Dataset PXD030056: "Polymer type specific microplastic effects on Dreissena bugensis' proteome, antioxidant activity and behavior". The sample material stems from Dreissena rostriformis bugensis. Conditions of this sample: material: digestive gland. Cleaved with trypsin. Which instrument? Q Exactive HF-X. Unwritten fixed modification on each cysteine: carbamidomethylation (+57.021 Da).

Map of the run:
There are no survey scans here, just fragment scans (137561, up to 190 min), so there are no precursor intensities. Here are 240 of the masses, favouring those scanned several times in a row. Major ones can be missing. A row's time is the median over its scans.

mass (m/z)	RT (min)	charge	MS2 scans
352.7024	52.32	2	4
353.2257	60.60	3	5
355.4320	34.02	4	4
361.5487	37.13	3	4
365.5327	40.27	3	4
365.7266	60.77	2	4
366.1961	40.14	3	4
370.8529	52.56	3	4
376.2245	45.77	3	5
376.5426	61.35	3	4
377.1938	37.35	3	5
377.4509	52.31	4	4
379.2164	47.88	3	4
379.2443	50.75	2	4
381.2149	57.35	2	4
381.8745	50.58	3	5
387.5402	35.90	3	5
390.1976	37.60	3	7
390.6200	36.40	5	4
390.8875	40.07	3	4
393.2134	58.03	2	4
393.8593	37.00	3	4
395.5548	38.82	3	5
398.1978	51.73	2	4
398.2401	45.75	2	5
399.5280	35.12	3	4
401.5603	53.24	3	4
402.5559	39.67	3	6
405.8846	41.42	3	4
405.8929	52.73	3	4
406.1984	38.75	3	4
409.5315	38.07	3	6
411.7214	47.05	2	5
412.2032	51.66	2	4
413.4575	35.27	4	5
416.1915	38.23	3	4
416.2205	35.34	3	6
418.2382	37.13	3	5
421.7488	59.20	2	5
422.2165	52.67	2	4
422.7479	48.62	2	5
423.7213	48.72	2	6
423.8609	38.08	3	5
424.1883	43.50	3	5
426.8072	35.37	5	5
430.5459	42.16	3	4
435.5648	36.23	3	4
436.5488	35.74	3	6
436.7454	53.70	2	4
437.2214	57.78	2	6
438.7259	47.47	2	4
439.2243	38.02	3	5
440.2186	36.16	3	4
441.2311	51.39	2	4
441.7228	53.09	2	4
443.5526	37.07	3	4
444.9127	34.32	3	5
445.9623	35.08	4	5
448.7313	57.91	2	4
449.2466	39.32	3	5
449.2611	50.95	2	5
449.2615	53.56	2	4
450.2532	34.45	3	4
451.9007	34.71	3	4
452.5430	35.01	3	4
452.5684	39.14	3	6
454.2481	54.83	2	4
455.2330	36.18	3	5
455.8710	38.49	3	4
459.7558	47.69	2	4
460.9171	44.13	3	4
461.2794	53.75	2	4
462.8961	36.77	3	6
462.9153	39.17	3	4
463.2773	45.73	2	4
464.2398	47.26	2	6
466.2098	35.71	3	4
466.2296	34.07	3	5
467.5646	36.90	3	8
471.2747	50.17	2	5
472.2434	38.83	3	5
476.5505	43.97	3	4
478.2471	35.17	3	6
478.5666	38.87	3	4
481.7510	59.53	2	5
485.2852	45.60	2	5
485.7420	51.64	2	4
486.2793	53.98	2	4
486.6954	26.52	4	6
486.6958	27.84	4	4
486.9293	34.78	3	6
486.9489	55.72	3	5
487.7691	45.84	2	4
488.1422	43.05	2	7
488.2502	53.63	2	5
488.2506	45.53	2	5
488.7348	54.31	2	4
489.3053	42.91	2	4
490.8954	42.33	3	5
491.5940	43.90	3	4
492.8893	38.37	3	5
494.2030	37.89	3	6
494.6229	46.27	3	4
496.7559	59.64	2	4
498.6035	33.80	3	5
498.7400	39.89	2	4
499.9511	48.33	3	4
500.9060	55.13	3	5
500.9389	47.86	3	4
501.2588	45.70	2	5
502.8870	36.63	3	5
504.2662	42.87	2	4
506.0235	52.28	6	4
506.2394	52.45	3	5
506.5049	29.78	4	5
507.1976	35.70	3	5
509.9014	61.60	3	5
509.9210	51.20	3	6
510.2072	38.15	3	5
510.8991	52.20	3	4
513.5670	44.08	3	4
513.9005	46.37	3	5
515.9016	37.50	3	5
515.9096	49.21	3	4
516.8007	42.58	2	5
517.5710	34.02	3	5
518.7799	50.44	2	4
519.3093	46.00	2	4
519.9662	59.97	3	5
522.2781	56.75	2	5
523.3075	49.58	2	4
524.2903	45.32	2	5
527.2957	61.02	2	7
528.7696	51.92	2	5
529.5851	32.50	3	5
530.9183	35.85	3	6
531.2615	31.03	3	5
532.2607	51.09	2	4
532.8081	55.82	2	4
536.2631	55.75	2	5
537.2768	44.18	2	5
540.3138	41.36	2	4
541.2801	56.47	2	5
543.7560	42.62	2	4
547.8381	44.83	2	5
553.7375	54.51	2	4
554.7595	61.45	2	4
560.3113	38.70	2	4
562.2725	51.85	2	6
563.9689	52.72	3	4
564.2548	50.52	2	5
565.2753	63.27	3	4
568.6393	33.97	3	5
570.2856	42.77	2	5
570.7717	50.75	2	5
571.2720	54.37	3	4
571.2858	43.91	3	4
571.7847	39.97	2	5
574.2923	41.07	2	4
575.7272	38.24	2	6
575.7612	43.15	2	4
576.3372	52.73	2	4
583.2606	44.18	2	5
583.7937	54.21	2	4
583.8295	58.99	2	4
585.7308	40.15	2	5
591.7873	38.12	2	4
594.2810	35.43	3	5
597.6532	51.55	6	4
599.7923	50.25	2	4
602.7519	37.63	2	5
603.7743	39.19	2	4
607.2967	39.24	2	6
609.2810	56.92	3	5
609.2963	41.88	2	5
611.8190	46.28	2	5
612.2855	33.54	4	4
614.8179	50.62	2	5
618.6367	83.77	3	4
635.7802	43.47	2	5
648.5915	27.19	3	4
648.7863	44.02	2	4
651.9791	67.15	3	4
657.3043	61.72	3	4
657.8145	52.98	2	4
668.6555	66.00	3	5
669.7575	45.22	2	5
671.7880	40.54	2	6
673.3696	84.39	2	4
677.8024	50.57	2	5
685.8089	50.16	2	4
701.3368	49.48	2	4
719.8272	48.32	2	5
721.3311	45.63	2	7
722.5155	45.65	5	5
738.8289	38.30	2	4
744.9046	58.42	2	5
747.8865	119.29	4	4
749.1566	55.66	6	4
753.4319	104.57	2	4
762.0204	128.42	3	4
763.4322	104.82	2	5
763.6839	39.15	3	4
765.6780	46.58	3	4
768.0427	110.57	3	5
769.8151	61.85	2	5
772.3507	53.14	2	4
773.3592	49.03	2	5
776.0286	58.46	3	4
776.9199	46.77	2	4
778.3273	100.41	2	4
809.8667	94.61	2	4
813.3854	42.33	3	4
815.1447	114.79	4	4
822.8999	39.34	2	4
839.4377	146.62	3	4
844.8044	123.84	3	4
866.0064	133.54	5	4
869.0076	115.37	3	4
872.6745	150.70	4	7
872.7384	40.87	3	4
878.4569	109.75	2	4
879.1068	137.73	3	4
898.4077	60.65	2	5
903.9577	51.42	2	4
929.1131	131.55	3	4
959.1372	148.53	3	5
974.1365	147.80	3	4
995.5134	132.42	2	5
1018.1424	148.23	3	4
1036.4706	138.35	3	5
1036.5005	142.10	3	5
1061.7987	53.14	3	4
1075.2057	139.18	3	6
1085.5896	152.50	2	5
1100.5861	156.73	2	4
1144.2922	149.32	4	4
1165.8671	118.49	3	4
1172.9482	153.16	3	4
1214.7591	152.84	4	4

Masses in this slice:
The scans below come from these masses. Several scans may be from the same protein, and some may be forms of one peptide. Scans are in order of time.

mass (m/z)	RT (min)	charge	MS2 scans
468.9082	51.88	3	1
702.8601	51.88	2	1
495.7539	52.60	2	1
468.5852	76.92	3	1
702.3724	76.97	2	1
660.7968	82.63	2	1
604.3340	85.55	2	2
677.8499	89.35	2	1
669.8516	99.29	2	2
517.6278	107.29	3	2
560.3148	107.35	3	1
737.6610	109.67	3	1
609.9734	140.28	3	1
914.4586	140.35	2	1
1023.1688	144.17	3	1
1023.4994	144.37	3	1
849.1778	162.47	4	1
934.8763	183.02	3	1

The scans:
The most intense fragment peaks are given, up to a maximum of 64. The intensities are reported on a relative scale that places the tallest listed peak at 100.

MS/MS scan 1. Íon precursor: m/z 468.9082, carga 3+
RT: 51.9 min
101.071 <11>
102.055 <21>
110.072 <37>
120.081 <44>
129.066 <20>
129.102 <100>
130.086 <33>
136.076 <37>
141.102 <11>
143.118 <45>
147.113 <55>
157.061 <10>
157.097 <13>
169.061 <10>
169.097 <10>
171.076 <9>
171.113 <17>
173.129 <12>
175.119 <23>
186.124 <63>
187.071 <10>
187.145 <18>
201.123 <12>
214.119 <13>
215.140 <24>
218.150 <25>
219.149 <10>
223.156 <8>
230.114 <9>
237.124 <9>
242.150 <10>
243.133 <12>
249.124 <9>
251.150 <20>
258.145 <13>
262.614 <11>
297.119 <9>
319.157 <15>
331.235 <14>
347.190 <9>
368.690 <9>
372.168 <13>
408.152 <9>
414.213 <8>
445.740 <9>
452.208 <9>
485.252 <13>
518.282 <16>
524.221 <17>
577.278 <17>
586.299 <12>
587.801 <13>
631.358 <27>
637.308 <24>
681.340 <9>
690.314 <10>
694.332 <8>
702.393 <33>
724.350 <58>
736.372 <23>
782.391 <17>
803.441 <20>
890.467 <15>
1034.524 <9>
Matches:
1) AGIEGSSTAYHLAK (prob. 99%)
From: sarcosine oxidasee (formaldehyde-forming) (DPMN_018239, A0A9D4NG70, Dreissena polymorpha)
Peak identities:
* 147.113 = y1
* 218.150 = y2
* 331.235 = y3
* 631.358 = y5
* 702.393 = y6
* 803.441 = y7
* 890.467 = y8
* 445.740 = y8++
* 1034.524 = y10
* 129.066 = b2
* 242.150 = b3
* 129.102 = y1-H2O
* 130.086 = y1-NH3
* 201.123 = y2-NH3
* 101.071 = a2
* 372.168 = AYH internal
* 414.213 = YHL internal
* 485.252 = AYHL internal
* 102.055 = imm E
* 110.072 = imm H
* 136.076 = imm Y

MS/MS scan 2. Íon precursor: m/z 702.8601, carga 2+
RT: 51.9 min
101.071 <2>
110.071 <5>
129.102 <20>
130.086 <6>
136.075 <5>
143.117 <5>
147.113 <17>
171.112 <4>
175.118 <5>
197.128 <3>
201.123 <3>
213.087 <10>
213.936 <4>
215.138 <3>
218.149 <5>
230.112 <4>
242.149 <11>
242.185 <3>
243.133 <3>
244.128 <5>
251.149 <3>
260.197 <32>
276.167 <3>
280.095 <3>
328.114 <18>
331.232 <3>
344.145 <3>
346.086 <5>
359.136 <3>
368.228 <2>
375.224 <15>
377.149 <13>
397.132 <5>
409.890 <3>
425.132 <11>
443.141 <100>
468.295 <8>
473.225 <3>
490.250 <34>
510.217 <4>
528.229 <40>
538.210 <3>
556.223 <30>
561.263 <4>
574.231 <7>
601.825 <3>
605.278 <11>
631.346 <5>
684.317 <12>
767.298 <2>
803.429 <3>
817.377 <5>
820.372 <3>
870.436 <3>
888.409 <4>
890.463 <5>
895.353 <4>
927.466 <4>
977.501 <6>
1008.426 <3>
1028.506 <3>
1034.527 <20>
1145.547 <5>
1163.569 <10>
The same neutral mass as scan 1, in a different charge state and at about the same time. Recurring here: scan 1's b3, y1, y2, y3, y5, y7, y8 and y10.
Matches:
1) AGIEGSSTAYHLAK (prob. 99%)
From: sarcosine oxidasee (formaldehyde-forming) (DPMN_018239, A0A9D4NG70, Dreissena polymorpha)
Peak identities:
* 147.113 = y1
* 218.149 = y2
* 331.232 = y3
* 468.295 = y4
* 631.346 = y5
* 803.429 = y7
* 890.463 = y8
* 977.501 = y9
* 1034.527 = y10
* 1163.569 = y11
* 242.149 = b3
* 129.102 = y1-H2O
* 130.086 = y1-NH3
* 201.123 = y2-NH3
* 1145.547 = y11-H2O
* 101.071 = a2
* 110.071 = imm H
* 136.075 = imm Y

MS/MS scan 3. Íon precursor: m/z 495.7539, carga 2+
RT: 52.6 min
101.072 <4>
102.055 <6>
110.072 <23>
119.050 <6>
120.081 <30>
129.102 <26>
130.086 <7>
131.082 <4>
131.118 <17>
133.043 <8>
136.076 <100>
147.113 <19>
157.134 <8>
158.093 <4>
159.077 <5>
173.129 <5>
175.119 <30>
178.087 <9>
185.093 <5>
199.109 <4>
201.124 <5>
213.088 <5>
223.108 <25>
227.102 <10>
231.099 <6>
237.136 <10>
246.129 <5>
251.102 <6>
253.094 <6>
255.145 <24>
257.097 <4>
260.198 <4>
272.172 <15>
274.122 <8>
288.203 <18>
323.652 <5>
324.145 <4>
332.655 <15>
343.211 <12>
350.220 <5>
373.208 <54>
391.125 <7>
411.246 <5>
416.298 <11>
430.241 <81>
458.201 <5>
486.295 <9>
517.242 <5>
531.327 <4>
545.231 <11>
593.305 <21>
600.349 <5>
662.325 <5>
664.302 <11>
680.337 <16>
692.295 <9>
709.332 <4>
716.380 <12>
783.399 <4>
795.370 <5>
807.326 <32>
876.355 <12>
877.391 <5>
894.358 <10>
Matches:
1) LCTEIPEK at M+1 (prob. 30%)
2) LCTELPEK at M+1 (prob. 30%)
From: Lipoxygenase domain-containing protein (DPMN_013216, A0A9D4N7C5, Dreissena polymorpha), if the peptide is right
Peak identities for the leading candidate:
* 147.113 = y1
* 373.208 = y3
* 486.295 = y4
* 716.380 = y6
* 274.122 = b2
* 129.102 = y1-H2O
* 130.086 = y1-NH3
* 246.129 = a2
* 102.055 = imm E
* 133.043 = imm C(cam)

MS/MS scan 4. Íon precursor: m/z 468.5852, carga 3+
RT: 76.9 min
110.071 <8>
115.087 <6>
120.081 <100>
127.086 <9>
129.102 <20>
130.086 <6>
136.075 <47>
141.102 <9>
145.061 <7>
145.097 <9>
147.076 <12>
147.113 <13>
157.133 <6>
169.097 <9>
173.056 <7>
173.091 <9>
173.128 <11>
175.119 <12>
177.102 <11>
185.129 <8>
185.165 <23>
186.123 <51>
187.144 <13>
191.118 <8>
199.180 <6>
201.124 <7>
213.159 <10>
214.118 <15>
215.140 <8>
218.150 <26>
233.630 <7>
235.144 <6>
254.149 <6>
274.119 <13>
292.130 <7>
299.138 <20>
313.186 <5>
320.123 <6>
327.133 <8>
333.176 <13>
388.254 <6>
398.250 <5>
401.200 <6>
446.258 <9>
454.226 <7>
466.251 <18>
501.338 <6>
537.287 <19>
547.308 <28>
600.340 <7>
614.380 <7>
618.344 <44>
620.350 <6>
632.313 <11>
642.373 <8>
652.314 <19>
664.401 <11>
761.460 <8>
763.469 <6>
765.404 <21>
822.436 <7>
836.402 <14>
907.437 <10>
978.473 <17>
Matches:
1) NVVIAAGFSGHGFK (prob. 99%)
From: sarcosine oxidasee (formaldehyde-forming) (DPMN_018239, A0A9D4NG70, Dreissena polymorpha)
Peak identities:
* 147.113 = y1
* 632.313 = y6
* 836.402 = y8
* 907.437 = y9
* 454.226 = y9++
* 978.473 = y10
* 214.118 = b2
* 313.186 = b3
* 129.102 = y1-H2O
* 130.086 = y1-NH3
* 186.123 = a2
* 274.119 = GFS-H2O internal
* 292.130 = GFS internal
* 110.071 = imm H
* 120.081 = imm F

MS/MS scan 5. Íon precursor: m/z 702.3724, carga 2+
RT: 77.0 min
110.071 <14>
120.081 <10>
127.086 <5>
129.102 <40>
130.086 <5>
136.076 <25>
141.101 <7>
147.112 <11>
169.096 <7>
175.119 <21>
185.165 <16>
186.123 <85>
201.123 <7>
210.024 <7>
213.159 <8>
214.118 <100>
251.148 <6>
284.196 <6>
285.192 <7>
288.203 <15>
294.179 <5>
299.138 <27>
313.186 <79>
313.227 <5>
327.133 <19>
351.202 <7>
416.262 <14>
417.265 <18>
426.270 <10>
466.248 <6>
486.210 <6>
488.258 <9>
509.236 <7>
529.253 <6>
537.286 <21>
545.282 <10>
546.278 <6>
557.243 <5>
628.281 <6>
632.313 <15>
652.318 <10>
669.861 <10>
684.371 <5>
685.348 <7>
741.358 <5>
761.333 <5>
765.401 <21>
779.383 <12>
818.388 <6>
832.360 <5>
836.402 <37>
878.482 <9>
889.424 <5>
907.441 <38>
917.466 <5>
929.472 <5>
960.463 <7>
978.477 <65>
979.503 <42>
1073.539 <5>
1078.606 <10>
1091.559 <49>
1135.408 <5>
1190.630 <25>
Same neutral mass as scan 4, at another charge and at about the same time. Recurring here: scan 4's b2, b3, y1, y6, y8, y9 and y10.
Matches:
1) NVVIAAGFSGHGFK (prob. 99%)
From: sarcosine oxidasee (formaldehyde-forming) (DPMN_018239, A0A9D4NG70, Dreissena polymorpha)
Peak identities:
* 147.112 = y1
* 294.179 = y2
* 351.202 = y3
* 488.258 = y4
* 545.282 = y5
* 632.313 = y6
* 779.383 = y7
* 836.402 = y8
* 907.441 = y9
* 978.477 = y10
* 1091.559 = y11
* 546.278 = y11++
* 1190.630 = y12
* 214.118 = b2
* 313.186 = b3
* 426.270 = b4
* 129.102 = y1-H2O
* 130.086 = y1-NH3
* 818.388 = y8-H2O
* 889.424 = y9-H2O
* 960.463 = y10-H2O
* 186.123 = a2
* 285.192 = a3
* 185.165 = VI-CO internal
* 213.159 = VI internal
* 284.196 = VIA internal
* 110.071 = imm H
* 120.081 = imm F
Probable second peptide in the scan: YYVTIIDAPGHR [z=2] - y1 175.119, b2 327.133, y4 466.248, y5 537.286, y6 652.318, y7 765.401, y8 878.482

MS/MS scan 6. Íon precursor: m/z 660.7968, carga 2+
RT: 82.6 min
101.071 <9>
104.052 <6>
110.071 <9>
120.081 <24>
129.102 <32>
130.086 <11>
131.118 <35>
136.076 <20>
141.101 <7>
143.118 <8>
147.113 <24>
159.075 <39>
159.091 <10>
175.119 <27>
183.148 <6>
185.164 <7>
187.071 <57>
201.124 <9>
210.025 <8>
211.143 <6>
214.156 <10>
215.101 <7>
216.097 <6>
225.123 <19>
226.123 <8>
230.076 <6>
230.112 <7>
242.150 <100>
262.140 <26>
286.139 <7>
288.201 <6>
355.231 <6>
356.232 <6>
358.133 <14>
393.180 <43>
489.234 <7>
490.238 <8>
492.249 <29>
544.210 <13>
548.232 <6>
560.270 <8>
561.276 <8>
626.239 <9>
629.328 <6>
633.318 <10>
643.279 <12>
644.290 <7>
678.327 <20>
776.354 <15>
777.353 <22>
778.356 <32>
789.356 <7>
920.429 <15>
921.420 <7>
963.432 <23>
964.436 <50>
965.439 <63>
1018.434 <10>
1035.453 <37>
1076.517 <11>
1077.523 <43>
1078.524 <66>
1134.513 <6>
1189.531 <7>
Matches:
1) DAVDNQWVMDK (prob. 99%)
From: sarcosine oxidasee (formaldehyde-forming) (DPMN_018239, A0A9D4NG70, Dreissena polymorpha)
Peak identities:
* 147.113 = y1
* 262.140 = y2
* 393.180 = y3
* 492.249 = y4
* 678.327 = y5
* 920.429 = y7
* 1035.453 = y8
* 1134.513 = y9
* 187.071 = b2
* 286.139 = b3
* 129.102 = y1-H2O
* 130.086 = y1-NH3
* 789.356 = y6-NH3
* 1018.434 = y8-NH3
* 626.239 = b6-NH3
* 159.075 = a2
* 358.133 = DNQ internal
* 101.071 = imm Q
* 104.052 = imm M
* 159.091 = imm W

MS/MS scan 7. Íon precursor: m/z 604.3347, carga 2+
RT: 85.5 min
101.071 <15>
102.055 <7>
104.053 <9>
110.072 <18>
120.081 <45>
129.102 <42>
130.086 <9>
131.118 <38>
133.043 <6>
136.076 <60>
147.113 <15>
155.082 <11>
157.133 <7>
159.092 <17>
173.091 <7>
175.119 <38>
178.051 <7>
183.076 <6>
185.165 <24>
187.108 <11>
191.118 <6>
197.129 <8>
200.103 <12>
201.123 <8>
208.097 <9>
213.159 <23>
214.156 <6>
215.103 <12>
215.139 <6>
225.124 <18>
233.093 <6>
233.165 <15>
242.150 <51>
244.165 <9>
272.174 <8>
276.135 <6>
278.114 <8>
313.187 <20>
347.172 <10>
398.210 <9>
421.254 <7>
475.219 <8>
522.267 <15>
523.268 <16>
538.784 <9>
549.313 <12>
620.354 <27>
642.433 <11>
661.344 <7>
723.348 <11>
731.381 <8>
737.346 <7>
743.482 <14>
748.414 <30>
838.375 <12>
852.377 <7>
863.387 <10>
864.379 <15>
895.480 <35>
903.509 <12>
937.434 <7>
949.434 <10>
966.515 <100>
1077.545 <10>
Matches:
1) LQAFQAQFVR (prob. 99%)
From: sarcosine oxidasee (formaldehyde-forming) (DPMN_018239, A0A9D4NG70, Dreissena polymorpha)
Peak identities:
* 175.119 = y1
* 421.254 = y3
* 549.313 = y4
* 620.354 = y5
* 748.414 = y6
* 895.480 = y7
* 966.515 = y8
* 242.150 = b2
* 313.187 = b3
* 731.381 = y6-NH3
* 1077.545 = y9-NH3
* 225.124 = b2-NH3
* 214.156 = a2
* 347.172 = QAF internal
* 101.071 = imm Q
* 120.081 = imm F

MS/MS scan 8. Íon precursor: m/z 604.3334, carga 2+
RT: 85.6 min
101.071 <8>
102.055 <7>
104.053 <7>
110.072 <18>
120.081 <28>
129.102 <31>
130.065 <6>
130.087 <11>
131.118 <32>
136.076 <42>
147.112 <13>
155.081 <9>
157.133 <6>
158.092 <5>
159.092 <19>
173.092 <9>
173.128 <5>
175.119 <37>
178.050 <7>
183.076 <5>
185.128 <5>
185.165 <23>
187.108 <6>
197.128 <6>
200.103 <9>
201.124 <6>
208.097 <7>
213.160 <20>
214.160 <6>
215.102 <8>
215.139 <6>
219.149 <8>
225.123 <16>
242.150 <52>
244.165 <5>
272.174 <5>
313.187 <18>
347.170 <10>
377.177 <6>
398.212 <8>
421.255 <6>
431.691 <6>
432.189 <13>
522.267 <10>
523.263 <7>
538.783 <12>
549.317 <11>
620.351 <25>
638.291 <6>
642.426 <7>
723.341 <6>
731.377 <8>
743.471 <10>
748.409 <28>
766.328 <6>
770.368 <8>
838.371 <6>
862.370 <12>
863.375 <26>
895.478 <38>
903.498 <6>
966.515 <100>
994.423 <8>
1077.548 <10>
Same precursor as scan 7 and at about the same time. Recurring here: scan 7's b3, y1, y3, y4, y5, y6, y7 and y8.
Matches:
1) LQAFQAQFVR (prob. 99%)
From: sarcosine oxidasee (formaldehyde-forming) (DPMN_018239, A0A9D4NG70, Dreissena polymorpha)
Peak identities:
* 175.119 = y1
* 421.255 = y3
* 549.317 = y4
* 620.351 = y5
* 748.409 = y6
* 895.478 = y7
* 966.515 = y8
* 242.150 = b2
* 313.187 = b3
* 158.092 = y1-NH3
* 731.377 = y6-NH3
* 1077.548 = y9-NH3
* 225.123 = b2-NH3
* 200.103 = QA internal
* 347.170 = QAF internal
* 101.071 = imm Q
* 120.081 = imm F

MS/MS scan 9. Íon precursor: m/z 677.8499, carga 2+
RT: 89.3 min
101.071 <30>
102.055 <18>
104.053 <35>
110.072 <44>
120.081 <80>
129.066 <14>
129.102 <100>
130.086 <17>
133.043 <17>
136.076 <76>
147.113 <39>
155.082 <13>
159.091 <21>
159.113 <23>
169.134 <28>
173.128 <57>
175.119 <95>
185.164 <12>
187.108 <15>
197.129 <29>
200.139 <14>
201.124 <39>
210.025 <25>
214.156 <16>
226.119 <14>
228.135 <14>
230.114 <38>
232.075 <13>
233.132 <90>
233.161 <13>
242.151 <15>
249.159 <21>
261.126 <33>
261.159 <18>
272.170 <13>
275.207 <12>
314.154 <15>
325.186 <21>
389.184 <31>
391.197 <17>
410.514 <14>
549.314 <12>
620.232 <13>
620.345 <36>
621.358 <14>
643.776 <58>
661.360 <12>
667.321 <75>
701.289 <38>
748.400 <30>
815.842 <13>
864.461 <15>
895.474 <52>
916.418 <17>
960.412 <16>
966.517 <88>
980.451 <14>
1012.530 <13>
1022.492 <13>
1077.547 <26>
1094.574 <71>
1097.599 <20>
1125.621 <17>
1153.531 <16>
Relative to scan 7, this peptide measures about 147.03 Da heavier. Shared peaks include that scan's y1, y4, y5, y6, y7 and y8. Moved by the same mass: that scan's b2 to 389.184 (b3 here).
Matches:
1) M[+15.9949]LQAFQAQFVR (prob. 99%)
From: sarcosine oxidasee (formaldehyde-forming) (DPMN_018239, A0A9D4NG70, Dreissena polymorpha)
Peak identities:
* 175.119 = y1
* 549.314 = y4
* 620.345 = y5
* 748.400 = y6
* 895.474 = y7
* 966.517 = y8
* 1094.574 = y9
* 261.126 = b2
* 389.184 = b3
* 1077.547 = y9-NH3
* 197.129 = b2-CH4SO
* 325.186 = b3-CH4SO
* 233.132 = a2
* 101.071 = imm Q
* 104.053 = imm M
* 120.081 = imm F

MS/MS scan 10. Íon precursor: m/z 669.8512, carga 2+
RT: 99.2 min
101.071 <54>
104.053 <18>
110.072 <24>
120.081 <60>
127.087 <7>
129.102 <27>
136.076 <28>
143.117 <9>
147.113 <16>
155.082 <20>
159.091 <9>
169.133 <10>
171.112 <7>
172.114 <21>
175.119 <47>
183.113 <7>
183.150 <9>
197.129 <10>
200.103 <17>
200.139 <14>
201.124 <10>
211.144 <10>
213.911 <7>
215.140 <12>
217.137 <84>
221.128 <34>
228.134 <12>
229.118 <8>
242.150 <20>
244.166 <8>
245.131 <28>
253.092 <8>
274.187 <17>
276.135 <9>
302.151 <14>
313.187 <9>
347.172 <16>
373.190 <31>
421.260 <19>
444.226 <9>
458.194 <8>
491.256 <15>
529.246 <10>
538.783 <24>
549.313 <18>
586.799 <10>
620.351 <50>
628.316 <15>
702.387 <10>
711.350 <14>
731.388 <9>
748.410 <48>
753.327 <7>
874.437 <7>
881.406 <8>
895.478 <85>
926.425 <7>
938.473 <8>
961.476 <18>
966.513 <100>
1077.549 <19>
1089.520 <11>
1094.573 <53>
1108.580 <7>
Against scan 9, this peptide measures about 16.00 Da lighter. Shared peaks include scan 9's y1, y4, y5, y6, y7, y8 and y9. Shifted by that mass: that scan's b2 to 245.131, b3 to 373.190.
Matches:
1) MLQAFQAQFVR (prob. 99%)
From: sarcosine oxidasee (formaldehyde-forming) (DPMN_018239, A0A9D4NG70, Dreissena polymorpha)
Peak identities:
* 175.119 = y1
* 274.187 = y2
* 421.260 = y3
* 549.313 = y4
* 620.351 = y5
* 748.410 = y6
* 895.478 = y7
* 966.513 = y8
* 1094.573 = y9
* 245.131 = b2
* 373.190 = b3
* 444.226 = b4
* 731.388 = y6-NH3
* 1077.549 = y9-NH3
* 217.137 = a2
* 200.103 = QA internal
* 242.150 = LQ internal
* 276.135 = FQ internal
* 313.187 = LQA internal
* 347.172 = QAF internal
* 101.071 = imm Q
* 104.053 = imm M
* 120.081 = imm F

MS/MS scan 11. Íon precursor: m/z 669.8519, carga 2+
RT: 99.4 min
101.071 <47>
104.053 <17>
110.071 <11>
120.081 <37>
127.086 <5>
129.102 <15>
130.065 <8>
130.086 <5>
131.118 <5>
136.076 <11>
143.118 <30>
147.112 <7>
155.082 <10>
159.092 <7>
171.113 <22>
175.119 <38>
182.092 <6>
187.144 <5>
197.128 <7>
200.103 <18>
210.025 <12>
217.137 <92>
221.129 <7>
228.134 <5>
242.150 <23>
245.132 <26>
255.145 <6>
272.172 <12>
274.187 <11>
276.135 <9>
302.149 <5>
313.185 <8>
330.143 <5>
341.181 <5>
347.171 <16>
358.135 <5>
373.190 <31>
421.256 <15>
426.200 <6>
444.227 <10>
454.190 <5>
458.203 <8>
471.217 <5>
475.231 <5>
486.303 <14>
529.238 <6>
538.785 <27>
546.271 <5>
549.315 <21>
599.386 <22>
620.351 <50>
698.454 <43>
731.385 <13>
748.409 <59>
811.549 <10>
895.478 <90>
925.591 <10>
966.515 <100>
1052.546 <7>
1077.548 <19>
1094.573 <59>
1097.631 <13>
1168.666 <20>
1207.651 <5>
Same precursor as scan 10 and at about the same time. Recurring here: scan 10's y2, y3, y4, y5, y6, y7, y8 and y9.
Matches:
1) MLQAFQAQFVR (prob. 99%)
From: sarcosine oxidasee (formaldehyde-forming) (DPMN_018239, A0A9D4NG70, Dreissena polymorpha)
Peak identities:
* 175.119 = y1
* 274.187 = y2
* 421.256 = y3
* 549.315 = y4
* 620.351 = y5
* 748.409 = y6
* 895.478 = y7
* 966.515 = y8
* 1094.573 = y9
* 1207.651 = y10
* 245.132 = b2
* 373.190 = b3
* 444.227 = b4
* 731.385 = y6-NH3
* 1077.548 = y9-NH3
* 217.137 = a2
* 200.103 = QA internal
* 242.150 = LQ internal
* 276.135 = FQ internal
* 313.185 = LQA internal
* 347.171 = QAF internal
* 475.231 = QAFQ internal
* 101.071 = imm Q
* 104.053 = imm M
* 120.081 = imm F

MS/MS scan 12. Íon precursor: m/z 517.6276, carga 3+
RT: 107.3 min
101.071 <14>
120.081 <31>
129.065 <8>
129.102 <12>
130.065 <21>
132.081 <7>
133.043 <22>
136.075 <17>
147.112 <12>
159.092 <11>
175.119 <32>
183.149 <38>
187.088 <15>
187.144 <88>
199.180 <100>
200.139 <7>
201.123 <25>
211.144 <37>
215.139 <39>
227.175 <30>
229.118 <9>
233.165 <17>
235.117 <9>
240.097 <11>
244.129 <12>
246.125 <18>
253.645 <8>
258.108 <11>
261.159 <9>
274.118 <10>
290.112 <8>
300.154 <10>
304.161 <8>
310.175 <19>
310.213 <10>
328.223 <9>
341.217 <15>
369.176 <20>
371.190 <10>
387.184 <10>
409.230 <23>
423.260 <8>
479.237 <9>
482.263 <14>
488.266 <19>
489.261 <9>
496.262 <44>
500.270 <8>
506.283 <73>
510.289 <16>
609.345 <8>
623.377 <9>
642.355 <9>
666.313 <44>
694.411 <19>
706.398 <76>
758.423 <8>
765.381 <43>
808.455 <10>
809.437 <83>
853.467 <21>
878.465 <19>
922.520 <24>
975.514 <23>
Matches:
1) TLLLEQFPLPHSR (prob. 99%)
From: sarcosine oxidasee (formaldehyde-forming) (DPMN_018239, A0A9D4NG70, Dreissena polymorpha)
Peak identities:
* 175.119 = y1
* 496.262 = y4
* 609.345 = y5
* 706.398 = y6
* 853.467 = y7
* 215.139 = b2
* 328.223 = b3
* 479.237 = y4-NH3
* 482.263 = y8-H2O++
* 310.213 = b3-H2O
* 187.144 = a2
* 371.190 = LEQ internal
* 101.071 = imm Q
* 120.081 = imm F

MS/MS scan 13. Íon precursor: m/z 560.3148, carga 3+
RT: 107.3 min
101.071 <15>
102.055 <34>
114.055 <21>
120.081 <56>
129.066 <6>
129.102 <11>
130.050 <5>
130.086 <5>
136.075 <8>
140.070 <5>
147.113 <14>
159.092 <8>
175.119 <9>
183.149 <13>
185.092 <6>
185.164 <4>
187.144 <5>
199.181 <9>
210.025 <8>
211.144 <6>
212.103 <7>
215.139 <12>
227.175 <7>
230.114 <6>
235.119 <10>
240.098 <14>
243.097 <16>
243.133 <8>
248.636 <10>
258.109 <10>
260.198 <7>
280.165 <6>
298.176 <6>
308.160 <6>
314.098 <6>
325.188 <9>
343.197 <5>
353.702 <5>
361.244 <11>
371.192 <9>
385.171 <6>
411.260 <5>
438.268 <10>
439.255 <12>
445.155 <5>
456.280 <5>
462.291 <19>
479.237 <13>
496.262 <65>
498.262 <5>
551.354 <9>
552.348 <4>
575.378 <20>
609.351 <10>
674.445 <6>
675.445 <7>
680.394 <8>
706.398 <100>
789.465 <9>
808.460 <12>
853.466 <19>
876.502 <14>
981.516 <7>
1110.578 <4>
Relative to scan 12, this peptide measures about 128.06 Da heavier. Recurring here: scan 12's y1, y4, y5, y6 and y7. Shifted by that mass: scan 12's b2 to 343.197 (b3 here), b3 to 456.280 (b4 here).
Matches:
1) QTLLLEQFPLPHSR (prob. 99%)
From: sarcosine oxidasee (formaldehyde-forming) (DPMN_018239, A0A9D4NG70, Dreissena polymorpha)
Peak identities:
* 175.119 = y1
* 496.262 = y4
* 248.636 = y4++
* 609.351 = y5
* 706.398 = y6
* 353.702 = y6++
* 853.466 = y7
* 981.516 = y8
* 1110.578 = y9
* 230.114 = b2
* 343.197 = b3
* 456.280 = b4
* 479.237 = y4-NH3
* 212.103 = b2-H2O
* 325.188 = b3-H2O
* 438.268 = b4-H2O
* 439.255 = b4-NH3
* 551.354 = b5-H2O
* 552.348 = b5-NH3
* 680.394 = b6-H2O
* 808.460 = b7-H2O
* 101.071 = a1
* 183.149 = PL-CO internal
* 187.144 = TL-CO internal
* 199.181 = LL-CO internal
* 211.144 = PL internal
* 215.139 = TL internal
* 227.175 = LL internal
* 235.119 = PH internal
* 240.098 = EQ-H2O internal
* 243.133 = LE internal
* 258.109 = EQ internal
* 371.192 = LEQ internal
* 102.055 = imm E
* 120.081 = imm F

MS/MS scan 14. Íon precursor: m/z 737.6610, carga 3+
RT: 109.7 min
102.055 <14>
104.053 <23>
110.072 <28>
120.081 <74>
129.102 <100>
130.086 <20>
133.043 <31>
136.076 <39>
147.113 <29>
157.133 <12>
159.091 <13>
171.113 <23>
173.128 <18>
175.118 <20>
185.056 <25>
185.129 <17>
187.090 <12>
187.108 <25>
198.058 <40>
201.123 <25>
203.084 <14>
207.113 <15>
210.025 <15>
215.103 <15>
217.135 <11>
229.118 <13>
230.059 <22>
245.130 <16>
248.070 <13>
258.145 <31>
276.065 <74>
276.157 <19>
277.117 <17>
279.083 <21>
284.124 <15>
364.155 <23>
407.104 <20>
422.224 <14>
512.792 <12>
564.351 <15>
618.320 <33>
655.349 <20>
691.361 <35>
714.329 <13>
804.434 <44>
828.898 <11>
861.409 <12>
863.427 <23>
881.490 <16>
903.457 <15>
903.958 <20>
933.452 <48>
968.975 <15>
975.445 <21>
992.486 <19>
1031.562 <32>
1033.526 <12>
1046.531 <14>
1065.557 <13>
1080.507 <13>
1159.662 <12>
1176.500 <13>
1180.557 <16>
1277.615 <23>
Matches:
1) MM[+15.9949]FESFELTSELEKECGK (prob. 55%)
2) M[+15.9949]MFESFELTSELEKECGK (prob. 35%)
From: a variant or close relative of sarcosine oxidasee (formaldehyde-forming) (DPMN_018239, A0A9D4NG70, Dreissena polymorpha)
Peak identities for the leading candidate:
* 147.113 = y1
* 863.427 = y7
* 992.486 = y8
* 1180.557 = y10
* 828.898 = y14++
* 279.083 = b2
* 129.102 = y1-H2O
* 130.086 = y1-NH3
* 187.108 = y2-NH3
* 975.445 = y8-NH3
* 102.055 = imm E
* 104.053 = imm M
* 120.081 = imm F
* 133.043 = imm C(cam)

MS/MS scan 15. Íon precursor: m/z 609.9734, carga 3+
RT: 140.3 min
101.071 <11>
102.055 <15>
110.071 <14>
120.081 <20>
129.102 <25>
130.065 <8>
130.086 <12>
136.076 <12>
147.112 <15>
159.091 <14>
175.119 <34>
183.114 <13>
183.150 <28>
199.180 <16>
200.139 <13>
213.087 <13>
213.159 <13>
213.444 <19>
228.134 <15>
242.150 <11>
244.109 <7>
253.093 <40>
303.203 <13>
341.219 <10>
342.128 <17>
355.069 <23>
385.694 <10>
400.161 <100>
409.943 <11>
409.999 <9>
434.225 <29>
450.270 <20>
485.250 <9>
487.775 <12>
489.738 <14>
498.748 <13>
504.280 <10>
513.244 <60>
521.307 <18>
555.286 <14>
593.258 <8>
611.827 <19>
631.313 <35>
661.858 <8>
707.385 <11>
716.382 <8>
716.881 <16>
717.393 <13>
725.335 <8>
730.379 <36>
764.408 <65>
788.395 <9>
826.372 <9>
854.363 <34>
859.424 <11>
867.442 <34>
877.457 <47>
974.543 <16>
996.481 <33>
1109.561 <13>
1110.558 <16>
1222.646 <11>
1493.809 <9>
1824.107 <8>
Matches:
1) DHFIPDEPLGWAFGVK (prob. 99%)
From: Uncharacterized protein (DPMN_120905, A0A9D4JT45, Dreissena polymorpha)
Peak identities:
* 147.112 = y1
* 303.203 = y3
* 450.270 = y4
* 521.307 = y5
* 707.385 = y6
* 764.408 = y7
* 974.543 = y9
* 487.775 = y9++
* 253.093 = b2
* 400.161 = b3
* 513.244 = b4
* 854.363 = b7
* 129.102 = y1-H2O
* 130.086 = y1-NH3
* 504.280 = y5-NH3
* 485.250 = a4
* 826.372 = a7
* 342.128 = PDE internal
* 102.055 = imm E
* 110.071 = imm H
* 120.081 = imm F
* 159.091 = imm W
Probable second peptide in the scan: KFEVNTSAIQVLIEHVNNLDR [z=4] - y1 175.119, y5 631.313, y6 730.379, y7 867.442, y8 996.481, y9 1109.561, y10 1222.646

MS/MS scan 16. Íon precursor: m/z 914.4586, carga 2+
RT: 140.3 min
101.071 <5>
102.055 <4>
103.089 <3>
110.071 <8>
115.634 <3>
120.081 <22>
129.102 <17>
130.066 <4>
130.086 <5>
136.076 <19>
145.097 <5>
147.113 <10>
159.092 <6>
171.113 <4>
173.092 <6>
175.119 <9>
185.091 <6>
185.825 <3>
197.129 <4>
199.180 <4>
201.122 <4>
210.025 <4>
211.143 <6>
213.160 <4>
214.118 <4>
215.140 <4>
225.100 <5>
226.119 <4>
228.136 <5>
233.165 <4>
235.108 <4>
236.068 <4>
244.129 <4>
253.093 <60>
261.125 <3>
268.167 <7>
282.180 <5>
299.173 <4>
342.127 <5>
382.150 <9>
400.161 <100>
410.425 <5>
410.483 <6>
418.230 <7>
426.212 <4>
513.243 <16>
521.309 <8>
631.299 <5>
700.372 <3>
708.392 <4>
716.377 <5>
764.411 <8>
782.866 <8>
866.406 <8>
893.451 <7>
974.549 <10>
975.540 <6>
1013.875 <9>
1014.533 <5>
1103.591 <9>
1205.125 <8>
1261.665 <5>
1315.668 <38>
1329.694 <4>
The same neutral mass as scan 15, in a different charge state and at about the same time. Shared peaks include scan 15's b2, b3, b4, y1, y5, y7 and y9.
Matches:
1) DHFIPDEPLGWAFGVK (prob. 99%)
From: Uncharacterized protein (DPMN_120905, A0A9D4JT45, Dreissena polymorpha)
Peak identities:
* 147.113 = y1
* 521.309 = y5
* 764.411 = y7
* 974.549 = y9
* 1103.591 = y10
* 1315.668 = y12
* 253.093 = b2
* 400.161 = b3
* 513.243 = b4
* 129.102 = y1-H2O
* 130.086 = y1-NH3
* 382.150 = b3-H2O
* 782.866 = b14-H2O++
* 225.100 = a2
* 171.113 = LG internal
* 211.143 = IP internal
* 268.167 = PLG internal
* 342.127 = PDE internal
* 102.055 = imm E
* 110.071 = imm H
* 120.081 = imm F
* 159.092 = imm W

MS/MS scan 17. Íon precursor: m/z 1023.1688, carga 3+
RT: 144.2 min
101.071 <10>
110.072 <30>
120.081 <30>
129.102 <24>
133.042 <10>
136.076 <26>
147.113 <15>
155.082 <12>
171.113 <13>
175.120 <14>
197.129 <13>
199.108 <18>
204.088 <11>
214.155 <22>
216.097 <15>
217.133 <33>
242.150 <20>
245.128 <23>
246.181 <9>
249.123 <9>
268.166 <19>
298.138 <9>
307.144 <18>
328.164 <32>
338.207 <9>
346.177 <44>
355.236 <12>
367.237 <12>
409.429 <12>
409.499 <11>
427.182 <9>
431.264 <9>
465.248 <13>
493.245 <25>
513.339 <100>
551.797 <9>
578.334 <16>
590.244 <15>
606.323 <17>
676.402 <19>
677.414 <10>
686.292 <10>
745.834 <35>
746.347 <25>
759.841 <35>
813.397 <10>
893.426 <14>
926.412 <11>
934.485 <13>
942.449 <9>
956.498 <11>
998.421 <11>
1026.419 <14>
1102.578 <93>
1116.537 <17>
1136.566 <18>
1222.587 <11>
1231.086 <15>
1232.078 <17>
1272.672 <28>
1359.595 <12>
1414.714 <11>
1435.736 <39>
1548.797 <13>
Matches:
1) FPTFITENAMGDGHIYGLPAEEYPGLVK at M+1 (prob. 99%)
From: sarcosine oxidasee (formaldehyde-forming) (DPMN_018239, A0A9D4NG70, Dreissena polymorpha)
Peak identities:
* 147.113 = y1
* 246.181 = y2
* 513.339 = y5
* 676.402 = y6
* 934.485 = y8
* 1102.578 = y10
* 551.797 = y10++
* 1272.672 = y12
* 1435.736 = y13
* 1231.086 = y23++
* 245.128 = b2
* 346.177 = b3
* 493.245 = b4
* 606.323 = b5
* 759.841 = b14++
* 926.412 = b17++
* 129.102 = y1-H2O
* 1222.587 = y23-NH3++
* 328.164 = b3-H2O
* 217.133 = a2
* 465.248 = a4
* 578.334 = a5
* 155.082 = PG internal
* 171.113 = GL internal
* 199.108 = PT internal
* 249.123 = TF internal
* 268.166 = GLP internal
* 298.138 = PAE internal
* 427.182 = PAEE internal
* 590.244 = PAEEY internal
* 110.072 = imm H
* 120.081 = imm F
* 136.076 = imm Y

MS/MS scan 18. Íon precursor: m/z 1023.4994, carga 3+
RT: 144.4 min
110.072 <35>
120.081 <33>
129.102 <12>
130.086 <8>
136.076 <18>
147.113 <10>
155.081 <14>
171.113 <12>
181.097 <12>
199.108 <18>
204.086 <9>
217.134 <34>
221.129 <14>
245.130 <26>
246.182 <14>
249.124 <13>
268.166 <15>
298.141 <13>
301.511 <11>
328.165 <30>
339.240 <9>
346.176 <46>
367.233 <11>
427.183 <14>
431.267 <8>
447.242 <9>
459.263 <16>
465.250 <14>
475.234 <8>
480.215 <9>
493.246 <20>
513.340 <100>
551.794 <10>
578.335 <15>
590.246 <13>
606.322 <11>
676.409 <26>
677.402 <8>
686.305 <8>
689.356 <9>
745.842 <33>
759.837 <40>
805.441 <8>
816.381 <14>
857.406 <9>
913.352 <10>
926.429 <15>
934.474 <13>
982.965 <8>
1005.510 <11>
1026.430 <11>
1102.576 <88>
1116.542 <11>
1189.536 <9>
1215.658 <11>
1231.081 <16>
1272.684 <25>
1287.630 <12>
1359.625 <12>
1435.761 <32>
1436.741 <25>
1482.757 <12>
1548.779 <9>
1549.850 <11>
Matches:
1) FPTFITENAMGDGHIYGLPAEEYPGLVK at M+2 (prob. 99%)
From: sarcosine oxidasee (formaldehyde-forming) (DPMN_018239, A0A9D4NG70, Dreissena polymorpha)
Peak identities:
* 147.113 = y1
* 246.182 = y2
* 513.340 = y5
* 676.409 = y6
* 805.441 = y7
* 934.474 = y8
* 1005.510 = y9
* 1102.576 = y10
* 551.794 = y10++
* 1215.658 = y11
* 1272.684 = y12
* 1435.761 = y13
* 1231.081 = y23++
* 1287.630 = y24++
* 245.130 = b2
* 346.176 = b3
* 493.246 = b4
* 606.322 = b5
* 759.837 = b14++
* 816.381 = b15++
* 926.429 = b17++
* 982.965 = b18++
* 129.102 = y1-H2O
* 130.086 = y1-NH3
* 328.165 = b3-H2O
* 475.234 = b4-H2O
* 689.356 = b6-H2O
* 217.134 = a2
* 465.250 = a4
* 578.335 = a5
* 155.081 = PG internal
* 171.113 = GL internal
* 181.097 = PT-H2O internal
* 199.108 = PT internal
* 221.129 = TF-CO internal
* 249.124 = TF internal
* 268.166 = GLP internal
* 298.141 = PAE internal
* 367.233 = PGLV internal
* 427.183 = PAEE internal
* 459.263 = PTFI internal
* 590.246 = PAEEY internal
* 110.072 = imm H
* 120.081 = imm F
* 136.076 = imm Y

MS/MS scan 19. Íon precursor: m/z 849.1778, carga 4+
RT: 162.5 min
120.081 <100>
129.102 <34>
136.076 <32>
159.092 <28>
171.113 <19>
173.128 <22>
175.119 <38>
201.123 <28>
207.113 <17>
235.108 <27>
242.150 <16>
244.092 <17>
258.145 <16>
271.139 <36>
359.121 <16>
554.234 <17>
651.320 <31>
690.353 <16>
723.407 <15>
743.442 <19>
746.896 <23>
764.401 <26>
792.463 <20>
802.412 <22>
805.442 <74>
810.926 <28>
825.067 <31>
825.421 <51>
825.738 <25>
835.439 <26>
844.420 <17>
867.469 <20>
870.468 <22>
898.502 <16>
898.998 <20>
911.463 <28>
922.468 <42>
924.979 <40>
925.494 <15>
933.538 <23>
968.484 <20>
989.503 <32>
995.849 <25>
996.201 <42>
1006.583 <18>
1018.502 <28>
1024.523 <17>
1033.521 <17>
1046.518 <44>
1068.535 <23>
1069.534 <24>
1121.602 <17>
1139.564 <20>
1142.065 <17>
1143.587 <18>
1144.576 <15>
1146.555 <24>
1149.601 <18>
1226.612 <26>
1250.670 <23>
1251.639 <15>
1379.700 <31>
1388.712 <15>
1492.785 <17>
Matches: no reliable match

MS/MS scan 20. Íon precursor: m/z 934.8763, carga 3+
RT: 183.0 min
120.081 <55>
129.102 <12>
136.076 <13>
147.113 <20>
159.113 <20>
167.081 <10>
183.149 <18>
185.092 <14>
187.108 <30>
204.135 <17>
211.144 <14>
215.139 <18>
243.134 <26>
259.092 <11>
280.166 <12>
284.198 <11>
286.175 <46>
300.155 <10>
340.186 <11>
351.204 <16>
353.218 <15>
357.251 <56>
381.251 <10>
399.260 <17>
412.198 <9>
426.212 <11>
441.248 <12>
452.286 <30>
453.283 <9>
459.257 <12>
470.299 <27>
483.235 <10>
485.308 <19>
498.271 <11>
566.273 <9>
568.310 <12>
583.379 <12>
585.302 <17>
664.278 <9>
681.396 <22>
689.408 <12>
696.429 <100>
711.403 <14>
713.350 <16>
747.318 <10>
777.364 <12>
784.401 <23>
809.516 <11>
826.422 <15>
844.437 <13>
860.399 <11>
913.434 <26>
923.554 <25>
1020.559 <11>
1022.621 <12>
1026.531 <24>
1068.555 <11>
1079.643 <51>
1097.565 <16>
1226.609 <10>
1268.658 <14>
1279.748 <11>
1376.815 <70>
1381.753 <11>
Matches:
1) SVVLALGPWAATFLPSIGVNIPLEPLK (prob. 99%)
From: sarcosine oxidasee (formaldehyde-forming) (DPMN_018239, A0A9D4NG70, Dreissena polymorpha)
Peak identities:
* 147.113 = y1
* 357.251 = y3
* 696.429 = y6
* 809.516 = y7
* 923.554 = y8
* 1022.621 = y9
* 1079.643 = y10
* 1279.748 = y12
* 1376.815 = y13
* 187.108 = b2
* 286.175 = b3
* 399.260 = b4
* 470.299 = b5
* 583.379 = b6
* 129.102 = y1-H2O
* 381.251 = b4-H2O
* 452.286 = b5-H2O
* 159.113 = a2
* 167.081 = PS-H2O internal
* 183.149 = LP-CO internal
* 185.092 = PS internal
* 211.144 = LP internal
* 215.139 = LE-CO internal
* 243.134 = LE internal
* 284.198 = VLA internal
* 340.186 = PLE internal
* 412.198 = GPWA internal
* 426.212 = PWAA internal
* 459.257 = TFLP internal
* 568.310 = PSIGVN internal
* 120.081 = imm F

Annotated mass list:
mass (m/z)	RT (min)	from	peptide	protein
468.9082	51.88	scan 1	AGIEGSSTAYHLAK	sarcosine oxidasee (formaldehyde-forming) (A0A9D4NG70)
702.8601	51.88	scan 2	AGIEGSSTAYHLAK	sarcosine oxidasee (formaldehyde-forming) (A0A9D4NG70)
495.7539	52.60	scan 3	LCTEIPEK at M+1 (only a guess)	Lipoxygenase domain-containing protein (A0A9D4N7C5), if the peptide is right
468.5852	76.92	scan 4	NVVIAAGFSGHGFK	sarcosine oxidasee (formaldehyde-forming) (A0A9D4NG70)
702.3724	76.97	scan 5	NVVIAAGFSGHGFK	sarcosine oxidasee (formaldehyde-forming) (A0A9D4NG70)
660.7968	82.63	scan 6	DAVDNQWVMDK	sarcosine oxidasee (formaldehyde-forming) (A0A9D4NG70)
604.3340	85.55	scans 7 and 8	LQAFQAQFVR	sarcosine oxidasee (formaldehyde-forming) (A0A9D4NG70)
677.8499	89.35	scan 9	M[+15.9949]LQAFQAQFVR	sarcosine oxidasee (formaldehyde-forming) (A0A9D4NG70)
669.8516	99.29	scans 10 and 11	MLQAFQAQFVR	sarcosine oxidasee (formaldehyde-forming) (A0A9D4NG70)
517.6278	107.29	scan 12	TLLLEQFPLPHSR	sarcosine oxidasee (formaldehyde-forming) (A0A9D4NG70)
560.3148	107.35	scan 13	QTLLLEQFPLPHSR	sarcosine oxidasee (formaldehyde-forming) (A0A9D4NG70)
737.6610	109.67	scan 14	MM[+15.9949]FESFELTSELEKECGK (site uncertain)	a variant or close relative of sarcosine oxidasee (formaldehyde-forming) (A0A9D4NG70)
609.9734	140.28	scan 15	DHFIPDEPLGWAFGVK	Uncharacterized protein (A0A9D4JT45)
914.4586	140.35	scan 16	DHFIPDEPLGWAFGVK	Uncharacterized protein (A0A9D4JT45)
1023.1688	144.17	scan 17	FPTFITENAMGDGHIYGLPAEEYPGLVK at M+1	sarcosine oxidasee (formaldehyde-forming) (A0A9D4NG70)
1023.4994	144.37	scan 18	FPTFITENAMGDGHIYGLPAEEYPGLVK at M+2	sarcosine oxidasee (formaldehyde-forming) (A0A9D4NG70)
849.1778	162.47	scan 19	unlabelled	-
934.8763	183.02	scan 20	SVVLALGPWAATFLPSIGVNIPLEPLK	sarcosine oxidasee (formaldehyde-forming) (A0A9D4NG70)

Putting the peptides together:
- Scans 1, 2, 4, 5, 6, 7, 8, 9, 10, 11, 12, 13, 14, 17, 18 and 20: 10 peptides of sarcosine oxidasee (formaldehyde-forming) (DPMN_018239, A0A9D4NG70, Dreissena polymorpha) or of its close relatives.